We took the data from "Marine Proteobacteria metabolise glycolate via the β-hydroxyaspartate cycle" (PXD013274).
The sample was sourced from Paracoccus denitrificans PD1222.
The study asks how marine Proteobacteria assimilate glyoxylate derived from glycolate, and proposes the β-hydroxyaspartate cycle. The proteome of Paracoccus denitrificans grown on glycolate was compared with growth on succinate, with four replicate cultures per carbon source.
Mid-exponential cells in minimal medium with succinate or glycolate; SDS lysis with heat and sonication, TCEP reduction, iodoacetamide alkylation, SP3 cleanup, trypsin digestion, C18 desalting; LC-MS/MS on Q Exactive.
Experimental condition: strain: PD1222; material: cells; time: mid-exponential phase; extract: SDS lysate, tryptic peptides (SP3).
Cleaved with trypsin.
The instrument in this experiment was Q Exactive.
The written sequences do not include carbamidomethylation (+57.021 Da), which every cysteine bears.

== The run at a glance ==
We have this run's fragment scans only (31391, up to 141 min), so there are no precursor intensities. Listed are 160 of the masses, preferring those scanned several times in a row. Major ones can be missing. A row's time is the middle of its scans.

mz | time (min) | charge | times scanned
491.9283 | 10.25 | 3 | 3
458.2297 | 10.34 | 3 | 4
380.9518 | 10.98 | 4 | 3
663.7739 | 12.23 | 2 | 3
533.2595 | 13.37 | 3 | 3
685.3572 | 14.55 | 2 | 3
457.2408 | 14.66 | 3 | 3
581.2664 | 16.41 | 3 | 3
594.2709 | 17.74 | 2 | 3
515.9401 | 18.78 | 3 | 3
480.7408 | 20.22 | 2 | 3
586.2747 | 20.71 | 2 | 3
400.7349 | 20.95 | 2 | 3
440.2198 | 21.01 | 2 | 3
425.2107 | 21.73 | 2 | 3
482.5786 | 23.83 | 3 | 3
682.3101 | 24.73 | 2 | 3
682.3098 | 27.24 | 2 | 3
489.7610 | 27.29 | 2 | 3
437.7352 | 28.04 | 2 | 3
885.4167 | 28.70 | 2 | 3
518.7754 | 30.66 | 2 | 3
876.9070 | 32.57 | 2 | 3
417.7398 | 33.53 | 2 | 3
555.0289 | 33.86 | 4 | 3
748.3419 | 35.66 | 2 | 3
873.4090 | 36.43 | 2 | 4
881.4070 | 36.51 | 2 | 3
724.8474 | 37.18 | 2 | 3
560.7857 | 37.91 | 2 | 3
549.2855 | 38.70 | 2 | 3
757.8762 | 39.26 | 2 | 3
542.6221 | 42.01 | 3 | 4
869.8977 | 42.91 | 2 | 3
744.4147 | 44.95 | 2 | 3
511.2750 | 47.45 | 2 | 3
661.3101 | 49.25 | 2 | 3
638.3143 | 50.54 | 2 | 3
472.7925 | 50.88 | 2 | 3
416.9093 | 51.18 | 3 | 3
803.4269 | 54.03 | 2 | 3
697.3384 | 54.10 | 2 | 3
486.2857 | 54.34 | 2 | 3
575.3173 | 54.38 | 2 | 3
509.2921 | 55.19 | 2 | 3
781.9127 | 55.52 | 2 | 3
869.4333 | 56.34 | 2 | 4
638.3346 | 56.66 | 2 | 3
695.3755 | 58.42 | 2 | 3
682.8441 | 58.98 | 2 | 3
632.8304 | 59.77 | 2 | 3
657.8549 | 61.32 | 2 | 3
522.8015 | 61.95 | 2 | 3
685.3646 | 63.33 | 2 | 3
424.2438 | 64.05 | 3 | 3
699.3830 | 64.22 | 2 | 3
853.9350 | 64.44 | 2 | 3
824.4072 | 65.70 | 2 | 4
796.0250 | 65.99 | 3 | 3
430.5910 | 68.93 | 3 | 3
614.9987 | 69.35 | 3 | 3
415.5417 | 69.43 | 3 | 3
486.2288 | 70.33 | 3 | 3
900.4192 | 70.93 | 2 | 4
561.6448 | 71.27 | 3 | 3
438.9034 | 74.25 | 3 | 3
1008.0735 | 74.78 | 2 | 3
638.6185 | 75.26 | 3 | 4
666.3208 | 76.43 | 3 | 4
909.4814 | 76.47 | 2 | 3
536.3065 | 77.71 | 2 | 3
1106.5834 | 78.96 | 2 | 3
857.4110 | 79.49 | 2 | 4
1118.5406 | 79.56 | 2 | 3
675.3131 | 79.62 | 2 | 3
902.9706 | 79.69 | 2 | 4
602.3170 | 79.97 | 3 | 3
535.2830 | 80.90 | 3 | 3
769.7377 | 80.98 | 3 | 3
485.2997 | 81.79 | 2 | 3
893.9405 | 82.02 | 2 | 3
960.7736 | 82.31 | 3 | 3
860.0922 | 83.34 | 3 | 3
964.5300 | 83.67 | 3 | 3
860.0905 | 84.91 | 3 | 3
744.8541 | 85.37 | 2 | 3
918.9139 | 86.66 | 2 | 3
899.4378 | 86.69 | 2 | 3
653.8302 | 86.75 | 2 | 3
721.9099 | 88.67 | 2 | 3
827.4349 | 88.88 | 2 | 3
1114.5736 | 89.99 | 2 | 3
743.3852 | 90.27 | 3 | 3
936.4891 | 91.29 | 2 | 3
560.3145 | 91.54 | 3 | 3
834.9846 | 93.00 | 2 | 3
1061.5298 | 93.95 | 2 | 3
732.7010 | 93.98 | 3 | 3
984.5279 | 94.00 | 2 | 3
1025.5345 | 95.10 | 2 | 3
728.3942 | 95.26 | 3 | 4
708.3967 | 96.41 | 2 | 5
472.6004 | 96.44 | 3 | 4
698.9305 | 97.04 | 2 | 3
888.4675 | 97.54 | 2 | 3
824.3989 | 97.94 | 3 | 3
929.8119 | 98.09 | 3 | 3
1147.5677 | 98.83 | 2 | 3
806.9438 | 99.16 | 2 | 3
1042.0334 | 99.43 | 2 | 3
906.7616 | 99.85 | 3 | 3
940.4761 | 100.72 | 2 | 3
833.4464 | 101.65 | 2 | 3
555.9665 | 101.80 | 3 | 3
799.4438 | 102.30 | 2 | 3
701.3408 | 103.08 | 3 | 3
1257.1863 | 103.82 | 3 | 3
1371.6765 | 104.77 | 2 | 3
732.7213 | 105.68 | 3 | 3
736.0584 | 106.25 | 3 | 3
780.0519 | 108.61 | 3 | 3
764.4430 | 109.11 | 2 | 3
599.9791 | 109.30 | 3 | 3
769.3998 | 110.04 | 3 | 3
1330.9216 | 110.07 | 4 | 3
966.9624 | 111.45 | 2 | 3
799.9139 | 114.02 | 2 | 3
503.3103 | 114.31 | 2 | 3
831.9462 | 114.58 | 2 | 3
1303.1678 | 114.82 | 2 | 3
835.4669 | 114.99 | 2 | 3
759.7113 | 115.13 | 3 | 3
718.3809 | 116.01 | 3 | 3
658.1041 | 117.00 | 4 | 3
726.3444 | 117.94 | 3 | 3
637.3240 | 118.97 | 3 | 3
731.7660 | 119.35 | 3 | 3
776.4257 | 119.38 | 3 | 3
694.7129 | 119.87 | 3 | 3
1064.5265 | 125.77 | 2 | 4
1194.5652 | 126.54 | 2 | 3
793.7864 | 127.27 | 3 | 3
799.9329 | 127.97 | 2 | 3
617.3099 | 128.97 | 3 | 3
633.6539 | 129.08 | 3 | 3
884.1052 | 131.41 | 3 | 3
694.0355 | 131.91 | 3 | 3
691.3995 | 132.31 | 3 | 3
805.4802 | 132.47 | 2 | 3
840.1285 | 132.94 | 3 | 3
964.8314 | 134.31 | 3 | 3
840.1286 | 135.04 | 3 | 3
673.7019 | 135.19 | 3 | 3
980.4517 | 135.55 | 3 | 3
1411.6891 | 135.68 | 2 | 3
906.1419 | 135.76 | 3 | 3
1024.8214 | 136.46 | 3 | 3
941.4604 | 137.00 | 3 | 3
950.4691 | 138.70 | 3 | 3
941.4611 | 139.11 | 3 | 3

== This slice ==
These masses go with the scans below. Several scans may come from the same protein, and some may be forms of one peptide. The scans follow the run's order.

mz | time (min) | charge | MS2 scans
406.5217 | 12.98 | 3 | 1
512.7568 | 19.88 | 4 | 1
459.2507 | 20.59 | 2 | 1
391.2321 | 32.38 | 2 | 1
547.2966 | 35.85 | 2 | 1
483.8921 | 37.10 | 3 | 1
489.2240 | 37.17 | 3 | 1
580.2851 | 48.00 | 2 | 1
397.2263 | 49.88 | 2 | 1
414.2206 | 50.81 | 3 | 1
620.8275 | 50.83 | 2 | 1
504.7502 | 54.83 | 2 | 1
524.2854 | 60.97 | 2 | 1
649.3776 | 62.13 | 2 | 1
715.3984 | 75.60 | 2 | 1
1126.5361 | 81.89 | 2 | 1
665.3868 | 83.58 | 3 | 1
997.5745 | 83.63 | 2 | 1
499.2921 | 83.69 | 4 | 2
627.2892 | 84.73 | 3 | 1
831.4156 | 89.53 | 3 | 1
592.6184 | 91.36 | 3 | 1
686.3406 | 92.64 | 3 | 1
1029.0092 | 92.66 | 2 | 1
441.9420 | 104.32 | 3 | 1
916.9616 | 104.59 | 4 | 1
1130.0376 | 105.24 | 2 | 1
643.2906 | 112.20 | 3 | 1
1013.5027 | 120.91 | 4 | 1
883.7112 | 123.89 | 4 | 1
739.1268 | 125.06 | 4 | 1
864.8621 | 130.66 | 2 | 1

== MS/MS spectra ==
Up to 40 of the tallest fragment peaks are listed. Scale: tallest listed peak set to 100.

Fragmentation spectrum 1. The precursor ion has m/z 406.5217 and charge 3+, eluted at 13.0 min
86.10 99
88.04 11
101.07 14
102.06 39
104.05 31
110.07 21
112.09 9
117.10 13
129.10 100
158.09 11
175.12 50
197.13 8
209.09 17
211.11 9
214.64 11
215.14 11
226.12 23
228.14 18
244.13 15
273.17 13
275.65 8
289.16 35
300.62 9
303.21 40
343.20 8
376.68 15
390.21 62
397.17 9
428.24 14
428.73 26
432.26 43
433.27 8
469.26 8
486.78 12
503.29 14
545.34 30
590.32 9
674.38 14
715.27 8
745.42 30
Peptide candidates:
1. MQHCASLTGGR (very high, 99%)
From: Tryptophan synthase beta chain (trpB, A1B8L3)
Peak annotations:
* 86.10 = imm(L/I)
* 101.07 = imm(Q)
* 104.05 = imm(M)
* 110.07 = imm(H)
* 112.09 = imm(R-17)
* 158.09 = y1-17
* 175.12 = y1
* 289.16 = y3
* 390.21 = y4
* 397.17 = b3
* 503.29 = y5
* 590.32 = y6
* 715.27 = b6

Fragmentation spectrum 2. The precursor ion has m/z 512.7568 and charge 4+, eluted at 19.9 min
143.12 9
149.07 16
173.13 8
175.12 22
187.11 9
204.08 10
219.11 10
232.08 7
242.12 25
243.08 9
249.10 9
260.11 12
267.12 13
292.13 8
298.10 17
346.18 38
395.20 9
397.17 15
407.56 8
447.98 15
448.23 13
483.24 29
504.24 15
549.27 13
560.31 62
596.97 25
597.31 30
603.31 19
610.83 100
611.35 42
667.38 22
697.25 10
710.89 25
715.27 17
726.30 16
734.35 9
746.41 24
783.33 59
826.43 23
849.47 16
Compared with scan 1, this peptide measures about 830.45 Da heavier. The peaks in common include scan 1's b3, b6 and y1.
Peptide candidates:
1. MQHCASLTGGRPGVLHGNR (very high, 99%)
From: Tryptophan synthase beta chain (trpB, A1B8L3)
Peak annotations:
* 175.12 = y1
* 204.08 = int CA-28
* 232.08 = int CA
* 242.12 = y4^2+
* 243.08 = b2-17
* 260.11 = b2
* 298.10 = int HC
* 346.18 = y3
* 397.17 = b3
* 407.56 = y12^3+
* 447.98 = y17^4+
* 448.23 = y17^4+ M+1
* 483.24 = y4
* 560.31 = y11^2+
* 596.97 = y17^3+
* 597.31 = y17^3+ M+1
* 610.83 = y12^2+
* 667.38 = y13^2+
* 697.25 = b6-18
* 710.89 = y14^2+
* 715.27 = b6
* 746.41 = y15^2+
* 826.43 = y16^2+
* 849.47 = y8

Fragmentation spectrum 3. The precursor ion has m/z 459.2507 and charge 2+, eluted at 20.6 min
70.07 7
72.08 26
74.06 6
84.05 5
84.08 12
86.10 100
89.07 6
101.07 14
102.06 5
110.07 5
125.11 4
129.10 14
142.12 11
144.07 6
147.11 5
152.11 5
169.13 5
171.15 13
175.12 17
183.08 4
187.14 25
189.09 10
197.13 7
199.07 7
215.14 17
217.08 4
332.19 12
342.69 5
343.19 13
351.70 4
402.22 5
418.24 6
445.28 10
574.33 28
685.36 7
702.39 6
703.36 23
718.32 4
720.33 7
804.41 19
Peptide candidates:
1. LTEELGGAK (very high, 99%)
From: Tryptophan synthase beta chain (trpB, A1B8L3)
Peak annotations:
* 74.06 = imm(T)
* 84.05 = imm(E-18)
* 84.08 = imm(K-17)
* 86.10 = imm(L/I)
* 102.06 = imm(E)
* 129.10 = y1-18
* 147.11 = y1
* 187.14 = a2
* 197.13 = b2-18
* 215.14 = b2
* 332.19 = y4
* 445.28 = y5
* 685.36 = y7-18
* 703.36 = y7
* 804.41 = y8

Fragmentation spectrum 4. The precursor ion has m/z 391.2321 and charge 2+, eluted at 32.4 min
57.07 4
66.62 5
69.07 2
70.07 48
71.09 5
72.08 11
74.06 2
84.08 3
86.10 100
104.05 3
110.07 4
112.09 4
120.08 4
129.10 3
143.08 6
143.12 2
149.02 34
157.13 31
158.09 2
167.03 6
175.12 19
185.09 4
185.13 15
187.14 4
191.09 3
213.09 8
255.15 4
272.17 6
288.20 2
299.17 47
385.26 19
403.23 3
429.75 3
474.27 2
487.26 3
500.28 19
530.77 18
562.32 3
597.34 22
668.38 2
Peptide candidates:
1. IAPDLPR (very high, 99%)
From: Tryptophan synthase beta chain (trpB, A1B8L3)
Peak annotations:
* 70.07 = imm(P)
* 86.10 = imm(L/I)
* 112.09 = imm(R-17)
* 157.13 = a2
* 158.09 = y1-17
* 175.12 = y1
* 185.09 = int PD-28
* 185.13 = b2
* 213.09 = int PD
* 255.15 = y2-17
* 272.17 = y2
* 299.17 = y5^2+
* 385.26 = y3
* 500.28 = y4
* 597.34 = y5
* 668.38 = y6

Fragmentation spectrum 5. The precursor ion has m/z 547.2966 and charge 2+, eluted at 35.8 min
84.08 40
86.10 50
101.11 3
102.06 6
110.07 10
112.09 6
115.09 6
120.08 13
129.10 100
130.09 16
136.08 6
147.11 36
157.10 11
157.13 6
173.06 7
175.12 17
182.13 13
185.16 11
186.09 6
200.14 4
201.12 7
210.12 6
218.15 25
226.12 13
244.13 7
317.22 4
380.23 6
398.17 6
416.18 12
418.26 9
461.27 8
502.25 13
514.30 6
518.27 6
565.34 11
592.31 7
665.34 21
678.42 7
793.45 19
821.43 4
Peptide candidates:
1. GDKDIFTVAK (very high, 99%)
From: Tryptophan synthase beta chain (trpB, A1B8L3)
Peak annotations:
* 84.08 = imm(K-17)
* 86.10 = imm(L/I)
* 101.11 = imm(K)
* 120.08 = imm(F)
* 129.10 = y1-18
* 130.09 = y1-17
* 147.11 = y1
* 173.06 = b2
* 200.14 = y2-18
* 201.12 = y2-17
* 218.15 = y2
* 244.13 = int DK
* 317.22 = y3
* 398.17 = b4-18
* 416.18 = b4
* 418.26 = y4
* 461.27 = y8^2+
* 565.34 = y5
* 678.42 = y6
* 793.45 = y7

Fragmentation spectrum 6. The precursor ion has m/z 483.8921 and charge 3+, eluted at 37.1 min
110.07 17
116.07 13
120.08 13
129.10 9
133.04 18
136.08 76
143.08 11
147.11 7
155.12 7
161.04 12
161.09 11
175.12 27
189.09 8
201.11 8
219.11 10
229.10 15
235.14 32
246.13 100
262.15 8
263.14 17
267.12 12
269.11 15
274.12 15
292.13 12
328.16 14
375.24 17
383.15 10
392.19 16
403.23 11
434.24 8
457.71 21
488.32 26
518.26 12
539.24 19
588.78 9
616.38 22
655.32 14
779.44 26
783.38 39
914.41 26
Peptide candidates:
1. CIVYMGAHDVER (very high, 99%)
From: Tryptophan synthase beta chain (trpB, A1B8L3)
Peak annotations:
* 110.07 = imm(H)
* 133.04 = a1
* 136.08 = imm(Y)
* 175.12 = y1
* 235.14 = int VY-28
* 246.13 = a2
* 263.14 = int VY
* 274.12 = b2
* 328.16 = y5^2+
* 392.19 = y7^2+
* 403.23 = y3
* 457.71 = y8^2+
* 518.26 = y4
* 539.24 = y9^2+
* 588.78 = y10^2+
* 655.32 = y5
* 783.38 = y7
* 914.41 = y8

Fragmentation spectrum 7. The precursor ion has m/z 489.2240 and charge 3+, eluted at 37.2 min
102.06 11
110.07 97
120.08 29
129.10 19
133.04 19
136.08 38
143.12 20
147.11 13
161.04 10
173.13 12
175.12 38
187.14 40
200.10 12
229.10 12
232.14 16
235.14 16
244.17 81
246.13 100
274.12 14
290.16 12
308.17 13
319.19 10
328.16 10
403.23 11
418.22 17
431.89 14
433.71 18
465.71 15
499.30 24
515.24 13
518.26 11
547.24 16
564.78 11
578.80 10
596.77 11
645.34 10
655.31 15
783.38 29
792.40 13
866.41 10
Relative to scan 6, the neutral mass is about 16.00 Da heavier. Recurring here: scan 6's b2, y1, y3, y4, y5, y5^2+ and y7. Moved by the same mass, divided by the ion's charge: scan 6's y8^2+ to 465.71, y9^2+ to 547.24, y10^2+ to 596.77.
Peptide candidates:
1. CIVYM(ox)GAHDVER (very high, 99%)
From: Tryptophan synthase beta chain (trpB, A1B8L3)
Peak annotations:
* 102.06 = imm(E)
* 110.07 = imm(H)
* 133.04 = a1
* 136.08 = imm(Y)
* 175.12 = y1
* 246.13 = a2
* 274.12 = b2
* 328.16 = y5^2+
* 403.23 = y3
* 433.71 = y8-64^2+
* 465.71 = y8^2+
* 515.24 = y9-64^2+
* 518.26 = y4
* 547.24 = y9^2+
* 564.78 = y10-64^2+
* 596.77 = y10^2+
* 655.31 = y5
* 783.38 = y7
* 866.41 = y8-64

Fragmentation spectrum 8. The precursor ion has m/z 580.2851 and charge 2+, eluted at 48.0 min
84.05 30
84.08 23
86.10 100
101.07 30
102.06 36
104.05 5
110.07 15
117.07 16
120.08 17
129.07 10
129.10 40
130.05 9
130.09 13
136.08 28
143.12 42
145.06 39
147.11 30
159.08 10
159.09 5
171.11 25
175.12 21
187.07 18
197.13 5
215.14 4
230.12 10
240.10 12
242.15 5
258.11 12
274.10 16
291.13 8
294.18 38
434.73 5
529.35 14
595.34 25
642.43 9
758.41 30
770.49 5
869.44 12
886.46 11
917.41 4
Peptide candidates:
1. SGEQYSTIFK (very high, 99%)
From: Multiple monosaccharide-binding protein (Pden_2745, A1B5N5)
Peak annotations:
* 84.05 = imm(E-18)
* 84.08 = imm(K-17)
* 86.10 = imm(L/I)
* 101.07 = imm(Q)
* 102.06 = imm(E)
* 117.07 = a2
* 120.08 = imm(F)
* 129.10 = y1-18
* 130.09 = y1-17
* 136.08 = imm(Y)
* 145.06 = b2
* 147.11 = y1
* 159.08 = int GE-28
* 187.07 = int GE
* 197.13 = int TI-18
* 215.14 = int TI
* 230.12 = int EQ-28
* 240.10 = int EQ-18
* 258.11 = int EQ
* 274.10 = b3
* 294.18 = y2
* 434.73 = y7-18^2+
* 595.34 = y5
* 758.41 = y6
* 869.44 = y7-17
* 886.46 = y7

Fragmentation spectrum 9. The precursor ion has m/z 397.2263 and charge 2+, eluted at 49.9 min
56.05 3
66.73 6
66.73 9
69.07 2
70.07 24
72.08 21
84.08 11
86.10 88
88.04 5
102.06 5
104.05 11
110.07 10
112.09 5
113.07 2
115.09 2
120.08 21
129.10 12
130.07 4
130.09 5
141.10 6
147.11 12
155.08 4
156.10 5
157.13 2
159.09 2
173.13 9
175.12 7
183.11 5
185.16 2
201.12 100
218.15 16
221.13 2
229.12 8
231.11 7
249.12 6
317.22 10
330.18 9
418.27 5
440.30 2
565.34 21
Against scan 5, this peptide measures about 300.14 Da lighter. Shared peaks include scan 5's y1, y2, y3, y4 and y5.
Peptide candidates:
1. DIFTVAK (very high, 99%)
From: Tryptophan synthase beta chain (trpB, A1B8L3)
Peak annotations:
* 72.08 = imm(V)
* 84.08 = imm(K-17)
* 86.10 = imm(L/I)
* 88.04 = a1
* 120.08 = imm(F)
* 129.10 = y1-18
* 130.09 = y1-17
* 147.11 = y1
* 201.12 = a2
* 218.15 = y2
* 221.13 = int FT-28
* 229.12 = b2
* 231.11 = int FT-18
* 249.12 = int FT
* 317.22 = y3
* 418.27 = y4
* 565.34 = y5

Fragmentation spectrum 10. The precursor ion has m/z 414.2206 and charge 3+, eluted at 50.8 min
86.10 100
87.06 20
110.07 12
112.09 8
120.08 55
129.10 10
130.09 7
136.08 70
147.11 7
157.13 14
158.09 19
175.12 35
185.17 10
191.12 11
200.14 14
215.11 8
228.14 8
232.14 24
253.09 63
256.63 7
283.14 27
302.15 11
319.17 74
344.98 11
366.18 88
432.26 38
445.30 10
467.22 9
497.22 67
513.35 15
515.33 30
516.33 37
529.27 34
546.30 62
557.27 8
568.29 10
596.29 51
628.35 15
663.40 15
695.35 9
Peptide candidates:
1. DHIMVVNLSGR (low, 50%)
2. DHLMVVNLSGR (low, 50%)
Mass alone cannot separate the I and L versions.
From: Tryptophan synthase beta chain (trpB, A1B8L3)
Peak annotations for the leading candidate:
* 86.10 = imm(L/I)
* 87.06 = imm(N)
* 110.07 = imm(H)
* 112.09 = imm(R-17)
* 158.09 = y1-17
* 175.12 = y1
* 200.14 = int NL-28
* 215.11 = y2-17
* 228.14 = int NL
* 232.14 = y2
* 253.09 = b2
* 302.15 = y3-17
* 319.17 = y3
* 366.18 = b3
* 432.26 = y4
* 497.22 = b4
* 529.27 = y5-17
* 546.30 = y5
* 568.29 = a5
* 596.29 = b5
* 628.35 = y6-17
* 695.35 = b6

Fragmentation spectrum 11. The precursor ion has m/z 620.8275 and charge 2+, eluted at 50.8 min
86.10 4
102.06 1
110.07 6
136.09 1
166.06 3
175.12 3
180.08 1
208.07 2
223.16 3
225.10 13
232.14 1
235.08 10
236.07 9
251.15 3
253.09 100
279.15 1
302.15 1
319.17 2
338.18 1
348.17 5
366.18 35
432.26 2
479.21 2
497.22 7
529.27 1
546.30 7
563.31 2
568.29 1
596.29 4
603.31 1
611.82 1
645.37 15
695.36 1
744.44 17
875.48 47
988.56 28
Peptide candidates:
1. DHIMVVNLSGR (low, 50%)
2. DHLMVVNLSGR (low, 50%)
Mass alone cannot separate the I and L versions.
From: Tryptophan synthase beta chain (trpB, A1B8L3)
Peak annotations for the leading candidate:
* 86.10 = imm(L/I)
* 110.07 = imm(H)
* 175.12 = y1
* 223.16 = int HI-28
* 225.10 = a2
* 232.14 = y2
* 235.08 = b2-18
* 251.15 = int HI
* 253.09 = b2
* 302.15 = y3-17
* 319.17 = y3
* 338.18 = a3
* 348.17 = b3-18
* 366.18 = b3
* 432.26 = y4
* 479.21 = b4-18
* 497.22 = b4
* 529.27 = y5-17
* 546.30 = y5
* 563.31 = y10^2+
* 568.29 = a5
* 596.29 = b5
* 611.82 = prec-18^2+
* 645.37 = y6
* 695.36 = b6
* 744.44 = y7
* 875.48 = y8
* 988.56 = y9

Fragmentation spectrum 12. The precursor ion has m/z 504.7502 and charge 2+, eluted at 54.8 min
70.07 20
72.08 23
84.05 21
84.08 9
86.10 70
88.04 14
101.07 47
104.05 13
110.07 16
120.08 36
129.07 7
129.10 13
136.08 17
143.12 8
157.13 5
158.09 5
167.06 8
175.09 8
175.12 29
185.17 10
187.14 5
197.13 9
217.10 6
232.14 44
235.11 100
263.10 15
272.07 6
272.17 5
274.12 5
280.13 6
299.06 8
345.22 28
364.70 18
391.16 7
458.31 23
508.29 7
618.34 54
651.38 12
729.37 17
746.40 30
Peptide candidates:
1. DFQCIIGR (very high, 99%)
From: Tryptophan synthase beta chain (trpB, A1B8L3)
Peak annotations:
* 84.05 = imm(Q-17)
* 86.10 = imm(L/I)
* 88.04 = a1
* 101.07 = imm(Q)
* 120.08 = imm(F)
* 158.09 = y1-17
* 175.12 = y1
* 232.14 = y2
* 235.11 = a2
* 263.10 = b2
* 274.12 = int CI
* 345.22 = y3
* 391.16 = b3
* 458.31 = y4
* 618.34 = y5
* 729.37 = y6-17
* 746.40 = y6

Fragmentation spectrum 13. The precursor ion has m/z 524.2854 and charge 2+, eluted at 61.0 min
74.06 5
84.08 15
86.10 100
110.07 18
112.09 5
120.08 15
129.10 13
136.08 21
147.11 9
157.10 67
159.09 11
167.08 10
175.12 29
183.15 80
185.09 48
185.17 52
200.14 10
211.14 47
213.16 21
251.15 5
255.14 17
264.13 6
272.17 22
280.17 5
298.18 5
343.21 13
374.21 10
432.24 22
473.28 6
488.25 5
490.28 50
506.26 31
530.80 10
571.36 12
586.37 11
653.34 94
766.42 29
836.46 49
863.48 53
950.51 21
Peptide candidates:
1. PSPLYFAPR (very high, 99%)
From: Tryptophan synthase beta chain (trpB, A1B8L3)
Peak annotations:
* 86.10 = imm(L/I)
* 112.09 = imm(R-17)
* 120.08 = imm(F)
* 136.08 = imm(Y)
* 157.10 = a2
* 167.08 = b2-18
* 175.12 = y1
* 183.15 = int PL-28
* 185.09 = b2
* 211.14 = int PL
* 255.14 = y2-17
* 264.13 = b3-18
* 272.17 = y2
* 280.17 = int SPL-18
* 298.18 = int SPL
* 343.21 = y3
* 374.21 = int PLY
* 432.24 = y7^2+
* 490.28 = y4
* 653.34 = y5
* 766.42 = y6
* 863.48 = y7
* 950.51 = y8

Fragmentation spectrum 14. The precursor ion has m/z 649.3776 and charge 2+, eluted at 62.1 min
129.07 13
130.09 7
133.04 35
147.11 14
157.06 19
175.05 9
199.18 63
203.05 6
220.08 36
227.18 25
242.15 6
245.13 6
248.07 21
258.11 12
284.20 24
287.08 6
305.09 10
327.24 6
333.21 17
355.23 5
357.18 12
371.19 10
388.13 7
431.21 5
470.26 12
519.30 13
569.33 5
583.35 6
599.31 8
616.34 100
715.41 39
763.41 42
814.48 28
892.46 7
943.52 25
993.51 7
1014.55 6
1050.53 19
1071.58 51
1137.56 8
Peptide candidates:
1. LLGAEVVPVTSGR (very high, 99%)
From: Tryptophan synthase beta chain (trpB, A1B8L3)
Peak annotations:
* 129.07 = int GA
* 199.18 = a2
* 227.18 = b2
* 242.15 = int LGA
* 258.11 = int GAE
* 284.20 = b3
* 327.24 = a4
* 355.23 = b4
* 357.18 = int GAEV
* 371.19 = int LGAE
* 583.35 = b6
* 616.34 = y6
* 715.41 = y7
* 814.48 = y8
* 943.52 = y9
* 1014.55 = y10
* 1071.58 = y11
Another precursor seems to contribute: CSGTEPFWSVK/2 at m/z 649.30, with y1 147.11, b2 248.07, b3 305.09, y3 333.21, y4 519.30, y6 763.41, y7 892.46, y8 993.51, y9 1050.53, y10 1137.56

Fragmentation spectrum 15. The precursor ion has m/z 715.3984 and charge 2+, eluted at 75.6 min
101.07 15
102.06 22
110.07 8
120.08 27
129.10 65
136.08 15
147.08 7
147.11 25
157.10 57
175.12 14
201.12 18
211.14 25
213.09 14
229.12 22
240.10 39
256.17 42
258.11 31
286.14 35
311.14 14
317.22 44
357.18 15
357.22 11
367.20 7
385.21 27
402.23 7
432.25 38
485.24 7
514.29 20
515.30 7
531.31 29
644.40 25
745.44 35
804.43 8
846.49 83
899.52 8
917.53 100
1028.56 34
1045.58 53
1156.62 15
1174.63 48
Peptide candidates:
1. VGVEQATTLVDGLK (very high, 99%)
From: Multiple monosaccharide-binding protein (Pden_2745, A1B5N5)
Peak annotations:
* 101.07 = imm(Q)
* 102.06 = imm(E)
* 129.10 = a2
* 147.11 = y1
* 157.10 = b2
* 201.12 = int VE-28
* 229.12 = int VE
* 240.10 = int EQ-18
* 256.17 = b3
* 258.11 = int EQ
* 286.14 = int GVE
* 317.22 = y3
* 357.18 = int VEQ
* 367.20 = b4-18
* 385.21 = b4
* 432.25 = y4
* 514.29 = y5-17
* 531.31 = y5
* 644.40 = y6
* 745.44 = y7
* 846.49 = y8
* 899.52 = y9-18
* 917.53 = y9
* 1028.56 = y10-17
* 1045.58 = y10
* 1156.62 = y11-18
* 1174.63 = y11

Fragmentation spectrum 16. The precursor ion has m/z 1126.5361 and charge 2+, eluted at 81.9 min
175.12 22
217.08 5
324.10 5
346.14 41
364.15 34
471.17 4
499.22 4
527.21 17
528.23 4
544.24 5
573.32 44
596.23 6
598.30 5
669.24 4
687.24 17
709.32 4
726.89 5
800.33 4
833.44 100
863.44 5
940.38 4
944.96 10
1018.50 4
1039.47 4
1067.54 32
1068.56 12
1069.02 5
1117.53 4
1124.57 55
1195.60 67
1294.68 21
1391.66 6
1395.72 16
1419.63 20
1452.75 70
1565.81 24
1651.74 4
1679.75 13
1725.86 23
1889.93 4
Peptide candidates:
1. DTFYCIGTVAGPHPYPAMVR (very high, 99%)
From: Tryptophan synthase beta chain (trpB, A1B8L3)
Peak annotations:
* 175.12 = y1
* 217.08 = b2
* 324.10 = int YC
* 346.14 = b3-18
* 364.15 = b3
* 471.17 = int FYC
* 499.22 = a4
* 527.21 = b4
* 573.32 = y5
* 598.30 = y11^2+
* 669.24 = b5-18
* 687.24 = b5
* 726.89 = y14^2+
* 800.33 = b6
* 833.44 = y7
* 863.44 = y16^2+
* 940.38 = b8-18
* 944.96 = y17^2+
* 1018.50 = y18^2+
* 1039.47 = b19^2+
* 1067.54 = y9
* 1069.02 = y19^2+
* 1117.53 = prec-18^2+
* 1124.57 = y10
* 1195.60 = y11
* 1294.68 = y12
* 1395.72 = y13
* 1419.63 = b13
* 1452.75 = y14
* 1565.81 = y15
* 1679.75 = b15
* 1725.86 = y16

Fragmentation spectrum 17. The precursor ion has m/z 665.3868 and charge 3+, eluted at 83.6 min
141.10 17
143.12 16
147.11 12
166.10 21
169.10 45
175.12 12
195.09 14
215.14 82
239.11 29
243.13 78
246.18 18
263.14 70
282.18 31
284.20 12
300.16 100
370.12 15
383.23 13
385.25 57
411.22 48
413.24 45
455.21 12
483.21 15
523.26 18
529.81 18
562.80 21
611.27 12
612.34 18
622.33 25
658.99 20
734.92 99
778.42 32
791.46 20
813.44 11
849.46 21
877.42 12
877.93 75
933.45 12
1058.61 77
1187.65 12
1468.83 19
Peptide candidates:
1. LEGIIPALEPSHALAHVVK (high, 90%)
From: Tryptophan synthase beta chain (trpB, A1B8L3)
Peak annotations:
* 141.10 = int PA-28
* 147.11 = y1
* 169.10 = int PA
* 215.14 = a2
* 243.13 = b2
* 246.18 = y2
* 282.18 = int IPA
* 284.20 = int GII
* 300.16 = b3
* 385.25 = a4
* 411.22 = int PALE
* 413.24 = b4
* 529.81 = y10^2+
* 734.92 = y14^2+
* 791.46 = y15^2+
* 1058.61 = y10
* 1187.65 = y11
* 1468.83 = y14

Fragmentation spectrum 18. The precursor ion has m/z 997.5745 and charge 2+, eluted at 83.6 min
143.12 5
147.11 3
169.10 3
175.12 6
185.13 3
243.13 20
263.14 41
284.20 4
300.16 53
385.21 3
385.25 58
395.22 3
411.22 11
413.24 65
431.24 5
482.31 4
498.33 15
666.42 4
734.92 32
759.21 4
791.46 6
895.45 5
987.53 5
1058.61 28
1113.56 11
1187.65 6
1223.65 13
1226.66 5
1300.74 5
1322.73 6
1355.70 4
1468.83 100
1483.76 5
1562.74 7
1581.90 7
Same neutral mass as scan 17, in a different charge state and at about the same time. Recurring here: scan 17's b3, b4, y1, y10, y11, y14, y14^2+ and y15^2+.
Peptide candidates:
1. LEGIIPALEPSHALAHVVK (very high, 99%)
From: Tryptophan synthase beta chain (trpB, A1B8L3)
Peak annotations:
* 147.11 = y1
* 169.10 = int PA
* 185.13 = int AL
* 243.13 = b2
* 284.20 = int GII
* 300.16 = b3
* 385.25 = a4
* 411.22 = int PALE
* 413.24 = b4
* 482.31 = y4
* 734.92 = y14^2+
* 791.46 = y15^2+
* 1058.61 = y10
* 1187.65 = y11
* 1300.74 = y12
* 1468.83 = y14
* 1581.90 = y15

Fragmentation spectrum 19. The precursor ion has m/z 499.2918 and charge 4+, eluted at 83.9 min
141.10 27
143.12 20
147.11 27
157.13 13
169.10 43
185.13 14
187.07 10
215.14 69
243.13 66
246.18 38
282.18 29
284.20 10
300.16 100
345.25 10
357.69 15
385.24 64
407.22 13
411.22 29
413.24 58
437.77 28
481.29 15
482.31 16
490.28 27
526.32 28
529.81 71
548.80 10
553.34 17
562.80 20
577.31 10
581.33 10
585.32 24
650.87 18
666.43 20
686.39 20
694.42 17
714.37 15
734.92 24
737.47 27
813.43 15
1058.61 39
Same neutral mass as scan 17, in a different charge state and at about the same time. The peaks in common include scan 17's b2, b3, b4, y1, y2, y10, y10^2+ and y14^2+.
Peptide candidates:
1. LEGIIPALEPSHALAHVVK (very high, 99%)
From: Tryptophan synthase beta chain (trpB, A1B8L3)
Peak annotations:
* 141.10 = int PA-28
* 147.11 = y1
* 157.13 = int AL-28
* 169.10 = int PA
* 185.13 = int AL
* 187.07 = int EG
* 215.14 = a2
* 243.13 = b2
* 246.18 = y2
* 282.18 = int IPA
* 284.20 = int GII
* 300.16 = b3
* 345.25 = y3
* 385.24 = a4
* 411.22 = int PALE
* 413.24 = b4
* 437.77 = y8^2+
* 481.29 = y9^2+
* 482.31 = y4
* 490.28 = y14^3+
* 526.32 = b5
* 529.81 = y10^2+
* 553.34 = y5
* 577.31 = int PSHALA
* 585.32 = y11-18^2+
* 650.87 = y12^2+
* 666.43 = y6
* 686.39 = y13^2+
* 694.42 = b7
* 734.92 = y14^2+
* 737.47 = y7
* 1058.61 = y10

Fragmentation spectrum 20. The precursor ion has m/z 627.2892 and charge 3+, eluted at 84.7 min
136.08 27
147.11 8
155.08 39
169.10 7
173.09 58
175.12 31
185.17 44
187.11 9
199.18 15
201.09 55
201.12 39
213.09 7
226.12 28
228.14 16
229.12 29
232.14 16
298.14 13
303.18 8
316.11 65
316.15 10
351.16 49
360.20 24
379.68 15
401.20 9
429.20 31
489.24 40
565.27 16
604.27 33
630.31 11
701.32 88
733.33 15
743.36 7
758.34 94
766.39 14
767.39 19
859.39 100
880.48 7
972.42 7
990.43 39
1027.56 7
Peptide candidates:
1. AEDLINSFMTGPDEQGR (very high, 99%)
From: Tryptophan synthase beta chain (trpB, A1B8L3)
Peak annotations:
* 155.08 = int GP
* 173.09 = a2
* 175.12 = y1
* 201.09 = b2
* 201.12 = int DL-28
* 213.09 = int PD
* 228.14 = int IN
* 229.12 = int DL
* 232.14 = y2
* 316.11 = b3
* 351.16 = y6^2+
* 360.20 = y3
* 379.68 = y7^2+
* 401.20 = a4
* 429.20 = b4
* 489.24 = y4
* 604.27 = y5
* 701.32 = y6
* 743.36 = b7
* 758.34 = y7
* 859.39 = y8
* 972.42 = y9-18
* 990.43 = y9

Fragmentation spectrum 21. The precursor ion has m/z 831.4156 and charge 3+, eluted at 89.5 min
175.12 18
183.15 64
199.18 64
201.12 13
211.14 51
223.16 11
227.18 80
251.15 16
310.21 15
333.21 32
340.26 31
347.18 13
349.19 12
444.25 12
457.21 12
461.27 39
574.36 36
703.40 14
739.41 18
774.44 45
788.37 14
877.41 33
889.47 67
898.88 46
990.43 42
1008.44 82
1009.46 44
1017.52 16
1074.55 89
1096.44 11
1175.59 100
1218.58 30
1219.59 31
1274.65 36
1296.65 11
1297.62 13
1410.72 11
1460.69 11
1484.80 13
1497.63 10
Peptide candidates:
1. GVGYGSGDLAMPIVTGQDAEIQSVK (very high, 99%)
From: Multiple monosaccharide-binding protein (Pden_2745, A1B5N5)
Peak annotations:
* 183.15 = int PI-28
* 201.12 = int VT
* 211.14 = int PI
* 310.21 = int PIV
* 333.21 = y3
* 444.25 = y4-17
* 461.27 = y4
* 574.36 = y5
* 703.40 = y6
* 774.44 = y7
* 788.37 = b9-18
* 877.41 = b10
* 889.47 = y8
* 990.43 = b11-18
* 1008.44 = b11
* 1017.52 = y9
* 1074.55 = y10
* 1175.59 = y11
* 1218.58 = b13
* 1219.59 = b13 M+1
* 1274.65 = y12
* 1484.80 = y14

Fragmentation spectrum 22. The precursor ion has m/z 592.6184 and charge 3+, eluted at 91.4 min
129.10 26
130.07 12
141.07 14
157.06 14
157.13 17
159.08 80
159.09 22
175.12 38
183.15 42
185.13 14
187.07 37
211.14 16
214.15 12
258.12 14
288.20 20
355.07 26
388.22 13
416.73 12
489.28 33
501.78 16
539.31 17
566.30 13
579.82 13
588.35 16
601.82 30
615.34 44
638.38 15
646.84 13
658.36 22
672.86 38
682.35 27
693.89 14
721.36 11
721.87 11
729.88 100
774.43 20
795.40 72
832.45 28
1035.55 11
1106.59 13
Peptide candidates:
1. DAMNDALRDWVTNVR (high, 90%)
From: Tryptophan synthase beta chain (trpB, A1B8L3)
Peak annotations:
* 157.13 = int AL-28
* 159.08 = a2
* 159.09 = imm(W)
* 175.12 = y1
* 185.13 = int AL
* 187.07 = b2
* 489.28 = y4
* 579.82 = y9^2+
* 588.35 = y5
* 615.34 = y10^2+
* 672.86 = y11^2+
* 721.36 = y12-17^2+
* 721.87 = y12-17^2+ M+1
* 729.88 = y12^2+
* 774.43 = y6
* 795.40 = y13^2+

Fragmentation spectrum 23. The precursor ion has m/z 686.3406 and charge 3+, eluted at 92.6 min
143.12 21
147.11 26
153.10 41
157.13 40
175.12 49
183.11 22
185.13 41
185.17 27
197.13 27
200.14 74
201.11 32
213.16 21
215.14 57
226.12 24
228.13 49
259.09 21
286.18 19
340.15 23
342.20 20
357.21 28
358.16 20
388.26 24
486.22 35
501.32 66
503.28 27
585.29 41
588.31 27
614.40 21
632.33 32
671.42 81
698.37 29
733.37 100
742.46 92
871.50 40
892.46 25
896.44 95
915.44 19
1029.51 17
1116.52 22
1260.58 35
Peptide candidates:
1. NLEEVLVGSGYYTEDQLK (very high, 99%)
From: Multiple monosaccharide-binding protein (Pden_2745, A1B5N5)
Peak annotations:
* 147.11 = y1
* 185.17 = int VL-28
* 200.14 = a2
* 213.16 = int VL
* 228.13 = b2
* 259.09 = int EE
* 340.15 = b3-17
* 342.20 = int EVL
* 357.21 = int LVGS
* 358.16 = int EEV
* 388.26 = y3
* 486.22 = b4
* 503.28 = y4
* 585.29 = b5
* 632.33 = y5
* 698.37 = b6
* 733.37 = y6
* 896.44 = y7
* 915.44 = y16^2+
* 1116.52 = y9
* 1260.58 = y11

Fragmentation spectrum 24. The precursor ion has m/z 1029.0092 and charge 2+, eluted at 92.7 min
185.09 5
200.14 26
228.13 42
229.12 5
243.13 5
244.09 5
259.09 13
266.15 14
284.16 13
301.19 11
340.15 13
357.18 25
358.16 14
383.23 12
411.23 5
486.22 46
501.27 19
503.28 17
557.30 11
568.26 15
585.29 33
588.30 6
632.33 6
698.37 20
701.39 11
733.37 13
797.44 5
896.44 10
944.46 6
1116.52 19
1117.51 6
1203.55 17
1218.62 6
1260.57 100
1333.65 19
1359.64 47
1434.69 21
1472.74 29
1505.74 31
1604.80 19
The same neutral mass as scan 23, at another charge and at about the same time. The peaks in common include scan 23's b5, b6, y4, y5, y6, y7, y9 and y11.
Peptide candidates:
1. NLEEVLVGSGYYTEDQLK (very high, 99%)
From: Multiple monosaccharide-binding protein (Pden_2745, A1B5N5)
Peak annotations:
* 200.14 = a2
* 228.13 = b2
* 229.12 = int EV
* 243.13 = int LE
* 244.09 = int DQ
* 259.09 = int EE
* 340.15 = b3-17
* 357.18 = b3
* 358.16 = int EEV
* 486.22 = b4
* 503.28 = y4
* 557.30 = a5
* 568.26 = b5-17
* 585.29 = b5
* 632.33 = y5
* 698.37 = b6
* 733.37 = y6
* 797.44 = b7
* 896.44 = y7
* 1116.52 = y9
* 1203.55 = y10
* 1260.57 = y11
* 1359.64 = y12
* 1472.74 = y13

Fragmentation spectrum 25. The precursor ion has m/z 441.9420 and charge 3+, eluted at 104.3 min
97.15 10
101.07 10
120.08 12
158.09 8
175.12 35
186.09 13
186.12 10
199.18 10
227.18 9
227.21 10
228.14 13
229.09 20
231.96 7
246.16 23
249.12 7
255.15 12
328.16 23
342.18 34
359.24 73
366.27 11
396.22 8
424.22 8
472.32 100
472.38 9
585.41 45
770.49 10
Peptide candidates:
1. INNVLGQILLAR (very high, 99%)
From: Tryptophan synthase beta chain (trpB, A1B8L3)
Peak annotations:
* 101.07 = imm(Q)
* 158.09 = y1-17
* 175.12 = y1
* 186.09 = int GQ
* 199.18 = int IL-28
* 227.18 = int IL
* 228.14 = b2
* 229.09 = int NN
* 246.16 = y2
* 328.16 = int NNV
* 342.18 = b3
* 359.24 = y3
* 424.22 = b4-17
* 472.32 = y4
* 585.41 = y5
* 770.49 = y7

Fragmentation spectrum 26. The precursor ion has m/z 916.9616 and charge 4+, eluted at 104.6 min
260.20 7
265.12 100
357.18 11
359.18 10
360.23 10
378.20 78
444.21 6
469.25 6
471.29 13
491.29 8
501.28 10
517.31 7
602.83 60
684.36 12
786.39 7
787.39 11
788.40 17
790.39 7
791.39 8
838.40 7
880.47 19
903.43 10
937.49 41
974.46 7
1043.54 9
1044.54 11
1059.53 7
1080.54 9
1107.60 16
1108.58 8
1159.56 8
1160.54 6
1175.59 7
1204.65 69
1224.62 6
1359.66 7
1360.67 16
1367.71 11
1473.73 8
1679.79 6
Peptide candidates:
1. TYLLQDGEGQILEGHSISAGLDYPGIGPEHAWLK (high, 90%)
From: Tryptophan synthase beta chain (trpB, A1B8L3)
Peak annotations:
* 260.20 = y2
* 265.12 = b2
* 357.18 = int LQD
* 378.20 = b3
* 469.25 = y8^2+
* 491.29 = b4
* 517.31 = y4
* 602.83 = y11^2+
* 684.36 = y12^2+
* 791.39 = b7
* 880.47 = y7
* 937.49 = y8
* 1107.60 = y10
* 1204.65 = y11
* 1367.71 = y12

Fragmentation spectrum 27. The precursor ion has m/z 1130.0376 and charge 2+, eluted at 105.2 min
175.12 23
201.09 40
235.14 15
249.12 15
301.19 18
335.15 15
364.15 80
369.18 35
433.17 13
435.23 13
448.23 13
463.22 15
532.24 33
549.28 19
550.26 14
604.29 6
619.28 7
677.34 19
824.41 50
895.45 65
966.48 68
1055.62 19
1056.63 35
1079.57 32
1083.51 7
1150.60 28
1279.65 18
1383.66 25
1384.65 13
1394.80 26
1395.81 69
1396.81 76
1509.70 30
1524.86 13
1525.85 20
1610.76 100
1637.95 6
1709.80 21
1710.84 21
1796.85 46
Peptide candidates:
1. AEYVSVTDDEALAAFQTLCR (very high, 99%)
From: Tryptophan synthase beta chain (trpB, A1B8L3)
Peak annotations:
* 175.12 = y1
* 201.09 = b2
* 335.15 = y2
* 364.15 = b3
* 435.23 = a4
* 448.23 = y3
* 463.22 = b4
* 532.24 = b5-18
* 549.28 = y4
* 550.26 = b5
* 677.34 = y5
* 824.41 = y6
* 895.45 = y7
* 966.48 = y8
* 1079.57 = y9
* 1150.60 = y10
* 1279.65 = y11
* 1509.70 = y13
* 1610.76 = y14
* 1709.80 = y15
* 1796.85 = y16

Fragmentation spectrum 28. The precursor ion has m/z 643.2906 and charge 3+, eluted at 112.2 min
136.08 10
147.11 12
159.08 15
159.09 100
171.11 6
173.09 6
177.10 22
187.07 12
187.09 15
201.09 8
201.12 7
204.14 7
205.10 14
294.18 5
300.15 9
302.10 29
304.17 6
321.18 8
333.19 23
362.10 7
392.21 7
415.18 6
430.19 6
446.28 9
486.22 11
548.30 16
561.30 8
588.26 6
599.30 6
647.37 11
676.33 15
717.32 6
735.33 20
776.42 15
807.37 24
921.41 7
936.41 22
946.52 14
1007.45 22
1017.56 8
Peptide candidates:
1. AKDDASFWAEMDDLWK (very high, 99%)
From: Tryptophan synthase beta chain (trpB, A1B8L3)
Peak annotations:
* 147.11 = y1
* 159.08 = int AS
* 159.09 = imm(W)
* 173.09 = int AE-28
* 187.07 = int DA
* 201.09 = int AE
* 302.10 = int DDA
* 333.19 = y2
* 362.10 = int MDD
* 430.19 = b4
* 446.28 = y3
* 561.30 = y4
* 588.26 = b6
* 676.33 = y5
* 717.32 = b7-18
* 735.33 = b7
* 807.37 = y6
* 921.41 = b8
* 936.41 = y7
* 1007.45 = y8

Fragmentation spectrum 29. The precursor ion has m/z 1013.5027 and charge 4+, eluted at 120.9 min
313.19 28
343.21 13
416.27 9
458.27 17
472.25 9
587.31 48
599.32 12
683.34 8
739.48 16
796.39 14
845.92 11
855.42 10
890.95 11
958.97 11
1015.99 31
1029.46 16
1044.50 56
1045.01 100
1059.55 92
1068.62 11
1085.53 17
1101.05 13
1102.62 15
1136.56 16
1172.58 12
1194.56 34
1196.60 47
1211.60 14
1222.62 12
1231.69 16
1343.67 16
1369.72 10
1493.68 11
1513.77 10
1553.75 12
Peptide candidates:
1. QLAEQEGEGRLPDSVVAAIGGGSNAMGLFHPFLDEPSVR (high, 90%)
From: Tryptophan synthase beta chain (trpB, A1B8L3)
Peak annotations:
* 313.19 = b3
* 343.21 = y3-18
* 458.27 = y4
* 587.31 = y5
* 796.39 = b15-18^2+
* 845.92 = b16-18^2+
* 958.97 = y17^2+
* 1015.99 = y19^2+
* 1044.50 = y20^2+
* 1045.01 = y20^2+ M+1
* 1059.55 = y9
* 1101.05 = y21^2+
* 1136.56 = y22^2+
* 1194.56 = b11-17
* 1196.60 = y10
* 1211.60 = b11
* 1343.67 = y11
* 1493.68 = b14-17
* 1513.77 = y13

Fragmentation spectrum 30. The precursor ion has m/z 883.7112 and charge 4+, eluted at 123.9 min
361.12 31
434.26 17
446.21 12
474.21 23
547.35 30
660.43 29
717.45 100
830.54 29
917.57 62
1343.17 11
Peptide candidates:
1. MDNILSANYTDKPLHGVLSPYDGLSIGILSSLK (high, 90%)
From: Multiple monosaccharide-binding protein (Pden_2745, A1B5N5)
Peak annotations:
* 361.12 = b3
* 434.26 = y4
* 446.21 = a4
* 474.21 = b4
* 547.35 = y5
* 660.43 = y6
* 717.45 = y7
* 830.54 = y8
* 917.57 = y9

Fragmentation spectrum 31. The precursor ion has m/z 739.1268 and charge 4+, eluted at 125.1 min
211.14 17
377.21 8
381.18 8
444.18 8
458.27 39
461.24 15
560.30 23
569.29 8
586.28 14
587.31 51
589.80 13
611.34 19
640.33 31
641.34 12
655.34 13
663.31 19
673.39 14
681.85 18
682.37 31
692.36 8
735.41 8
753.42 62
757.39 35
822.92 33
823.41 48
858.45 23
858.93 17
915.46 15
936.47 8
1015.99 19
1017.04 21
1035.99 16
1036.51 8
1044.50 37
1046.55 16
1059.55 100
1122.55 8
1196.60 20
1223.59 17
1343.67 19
Against scan 29, the neutral mass is about 1097.50 Da lighter. Shared peaks include scan 29's y4, y5, y9, y10, y11, y19^2+ and y20^2+.
Peptide candidates:
1. LPDSVVAAIGGGSNAMGLFHPFLDEPSVR (very high, 98%)
From: Tryptophan synthase beta chain (trpB, A1B8L3)
Peak annotations:
* 211.14 = b2
* 458.27 = y4
* 569.29 = int PDSVVA
* 587.31 = y5
* 589.80 = y10-18^2+
* 611.34 = b6
* 682.37 = b7
* 735.41 = b8-18
* 753.42 = b8
* 757.39 = y13^2+
* 822.92 = y14^2+
* 915.46 = y16^2+
* 1015.99 = y19^2+
* 1035.99 = y20-17^2+
* 1044.50 = y20^2+
* 1059.55 = y9
* 1196.60 = y10
* 1343.67 = y11

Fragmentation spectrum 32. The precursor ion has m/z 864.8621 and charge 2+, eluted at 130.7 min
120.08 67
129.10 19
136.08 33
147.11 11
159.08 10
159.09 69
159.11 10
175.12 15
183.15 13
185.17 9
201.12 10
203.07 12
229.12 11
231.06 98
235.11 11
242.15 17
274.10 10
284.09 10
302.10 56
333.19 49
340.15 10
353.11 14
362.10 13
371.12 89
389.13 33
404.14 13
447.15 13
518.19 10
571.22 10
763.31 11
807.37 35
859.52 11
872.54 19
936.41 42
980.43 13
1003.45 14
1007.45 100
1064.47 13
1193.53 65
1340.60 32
Compared with scan 28, the neutral mass is about 199.14 Da lighter. Shared peaks include scan 28's y1, y2, y6, y7 and y8. Shifted by that mass: scan 28's b6 to 389.13 (b4 here).
Peptide candidates:
1. DDASFWAEMDDLWK (very high, 99%)
From: Tryptophan synthase beta chain (trpB, A1B8L3)
Peak annotations:
* 120.08 = imm(F)
* 129.10 = y1-18
* 147.11 = y1
* 159.09 = imm(W)
* 201.12 = int DL-28
* 203.07 = a2
* 229.12 = int DL
* 231.06 = b2
* 235.11 = int SF
* 274.10 = a3
* 284.09 = b3-18
* 302.10 = b3
* 333.19 = y2
* 362.10 = int MDD
* 371.12 = b4-18
* 389.13 = b4
* 518.19 = b5-18
* 807.37 = y6
* 936.41 = y7
* 1007.45 = y8
* 1193.53 = y9
* 1340.60 = y10

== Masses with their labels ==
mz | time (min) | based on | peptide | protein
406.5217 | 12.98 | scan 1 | MQHCASLTGGR | trpB
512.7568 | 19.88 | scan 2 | MQHCASLTGGRPGVLHGNR | trpB
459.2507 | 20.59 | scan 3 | LTEELGGAK | trpB
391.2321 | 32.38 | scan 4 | IAPDLPR | trpB
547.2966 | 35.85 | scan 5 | GDKDIFTVAK | trpB
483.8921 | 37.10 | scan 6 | CIVYMGAHDVER | trpB
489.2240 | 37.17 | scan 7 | CIVYM(ox)GAHDVER | trpB
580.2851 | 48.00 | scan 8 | SGEQYSTIFK | Multiple monosaccharide-binding protein (A1B5N5)
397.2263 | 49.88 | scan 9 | DIFTVAK | trpB
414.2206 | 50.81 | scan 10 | DHIMVVNLSGR (I or L uncertain) | trpB
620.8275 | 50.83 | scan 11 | DHIMVVNLSGR (I or L uncertain) | trpB
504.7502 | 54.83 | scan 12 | DFQCIIGR | trpB
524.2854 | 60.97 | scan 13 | PSPLYFAPR | trpB
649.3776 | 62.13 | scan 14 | LLGAEVVPVTSGR | trpB
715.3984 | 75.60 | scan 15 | VGVEQATTLVDGLK | Multiple monosaccharide-binding protein (A1B5N5)
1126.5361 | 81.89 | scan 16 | DTFYCIGTVAGPHPYPAMVR | trpB
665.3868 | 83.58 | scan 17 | LEGIIPALEPSHALAHVVK | trpB
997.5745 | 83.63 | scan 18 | LEGIIPALEPSHALAHVVK | trpB
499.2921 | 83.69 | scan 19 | LEGIIPALEPSHALAHVVK | trpB
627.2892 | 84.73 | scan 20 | AEDLINSFMTGPDEQGR | trpB
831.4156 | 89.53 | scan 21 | GVGYGSGDLAMPIVTGQDAEIQSVK | Multiple monosaccharide-binding protein (A1B5N5)
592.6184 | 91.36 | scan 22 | DAMNDALRDWVTNVR | trpB
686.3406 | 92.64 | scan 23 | NLEEVLVGSGYYTEDQLK | Multiple monosaccharide-binding protein (A1B5N5)
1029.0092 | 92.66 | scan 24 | NLEEVLVGSGYYTEDQLK | Multiple monosaccharide-binding protein (A1B5N5)
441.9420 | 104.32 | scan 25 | INNVLGQILLAR | trpB
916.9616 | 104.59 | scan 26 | TYLLQDGEGQILEGHSISAGLDYPGIGPEHAWLK | trpB
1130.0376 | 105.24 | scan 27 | AEYVSVTDDEALAAFQTLCR | trpB
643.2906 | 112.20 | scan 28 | AKDDASFWAEMDDLWK | trpB
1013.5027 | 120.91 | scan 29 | QLAEQEGEGRLPDSVVAAIGGGSNAMGLFHPFLDEPSVR | trpB
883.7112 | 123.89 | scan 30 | MDNILSANYTDKPLHGVLSPYDGLSIGILSSLK | Multiple monosaccharide-binding protein (A1B5N5)
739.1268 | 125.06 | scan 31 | LPDSVVAAIGGGSNAMGLFHPFLDEPSVR | trpB
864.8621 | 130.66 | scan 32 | DDASFWAEMDDLWK | trpB

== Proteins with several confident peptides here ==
- Scans 1, 2, 3, 4, 5, 6, 7, 9, 10, 11, 12, 13, 14, 16, 17, 18, 19, 20, 22, 25, 26, 27, 28, 29, 31 and 32: 22 peptides of Tryptophan synthase beta chain (trpB, A1B8L3). These scans cover residues 2-18, 45-60, 66-83, 99-110, 141-152, 162-174, 179-221, 226-264, 279-331 and 336-402 of its 410 residues.
- Scans 8, 15, 21, 23, 24 and 30: 5 peptides of Multiple monosaccharide-binding protein (Pden_2745, A1B5N5). These scans cover residues 134-147, 216-273, 277-286 and 337-354 of its 354 residues.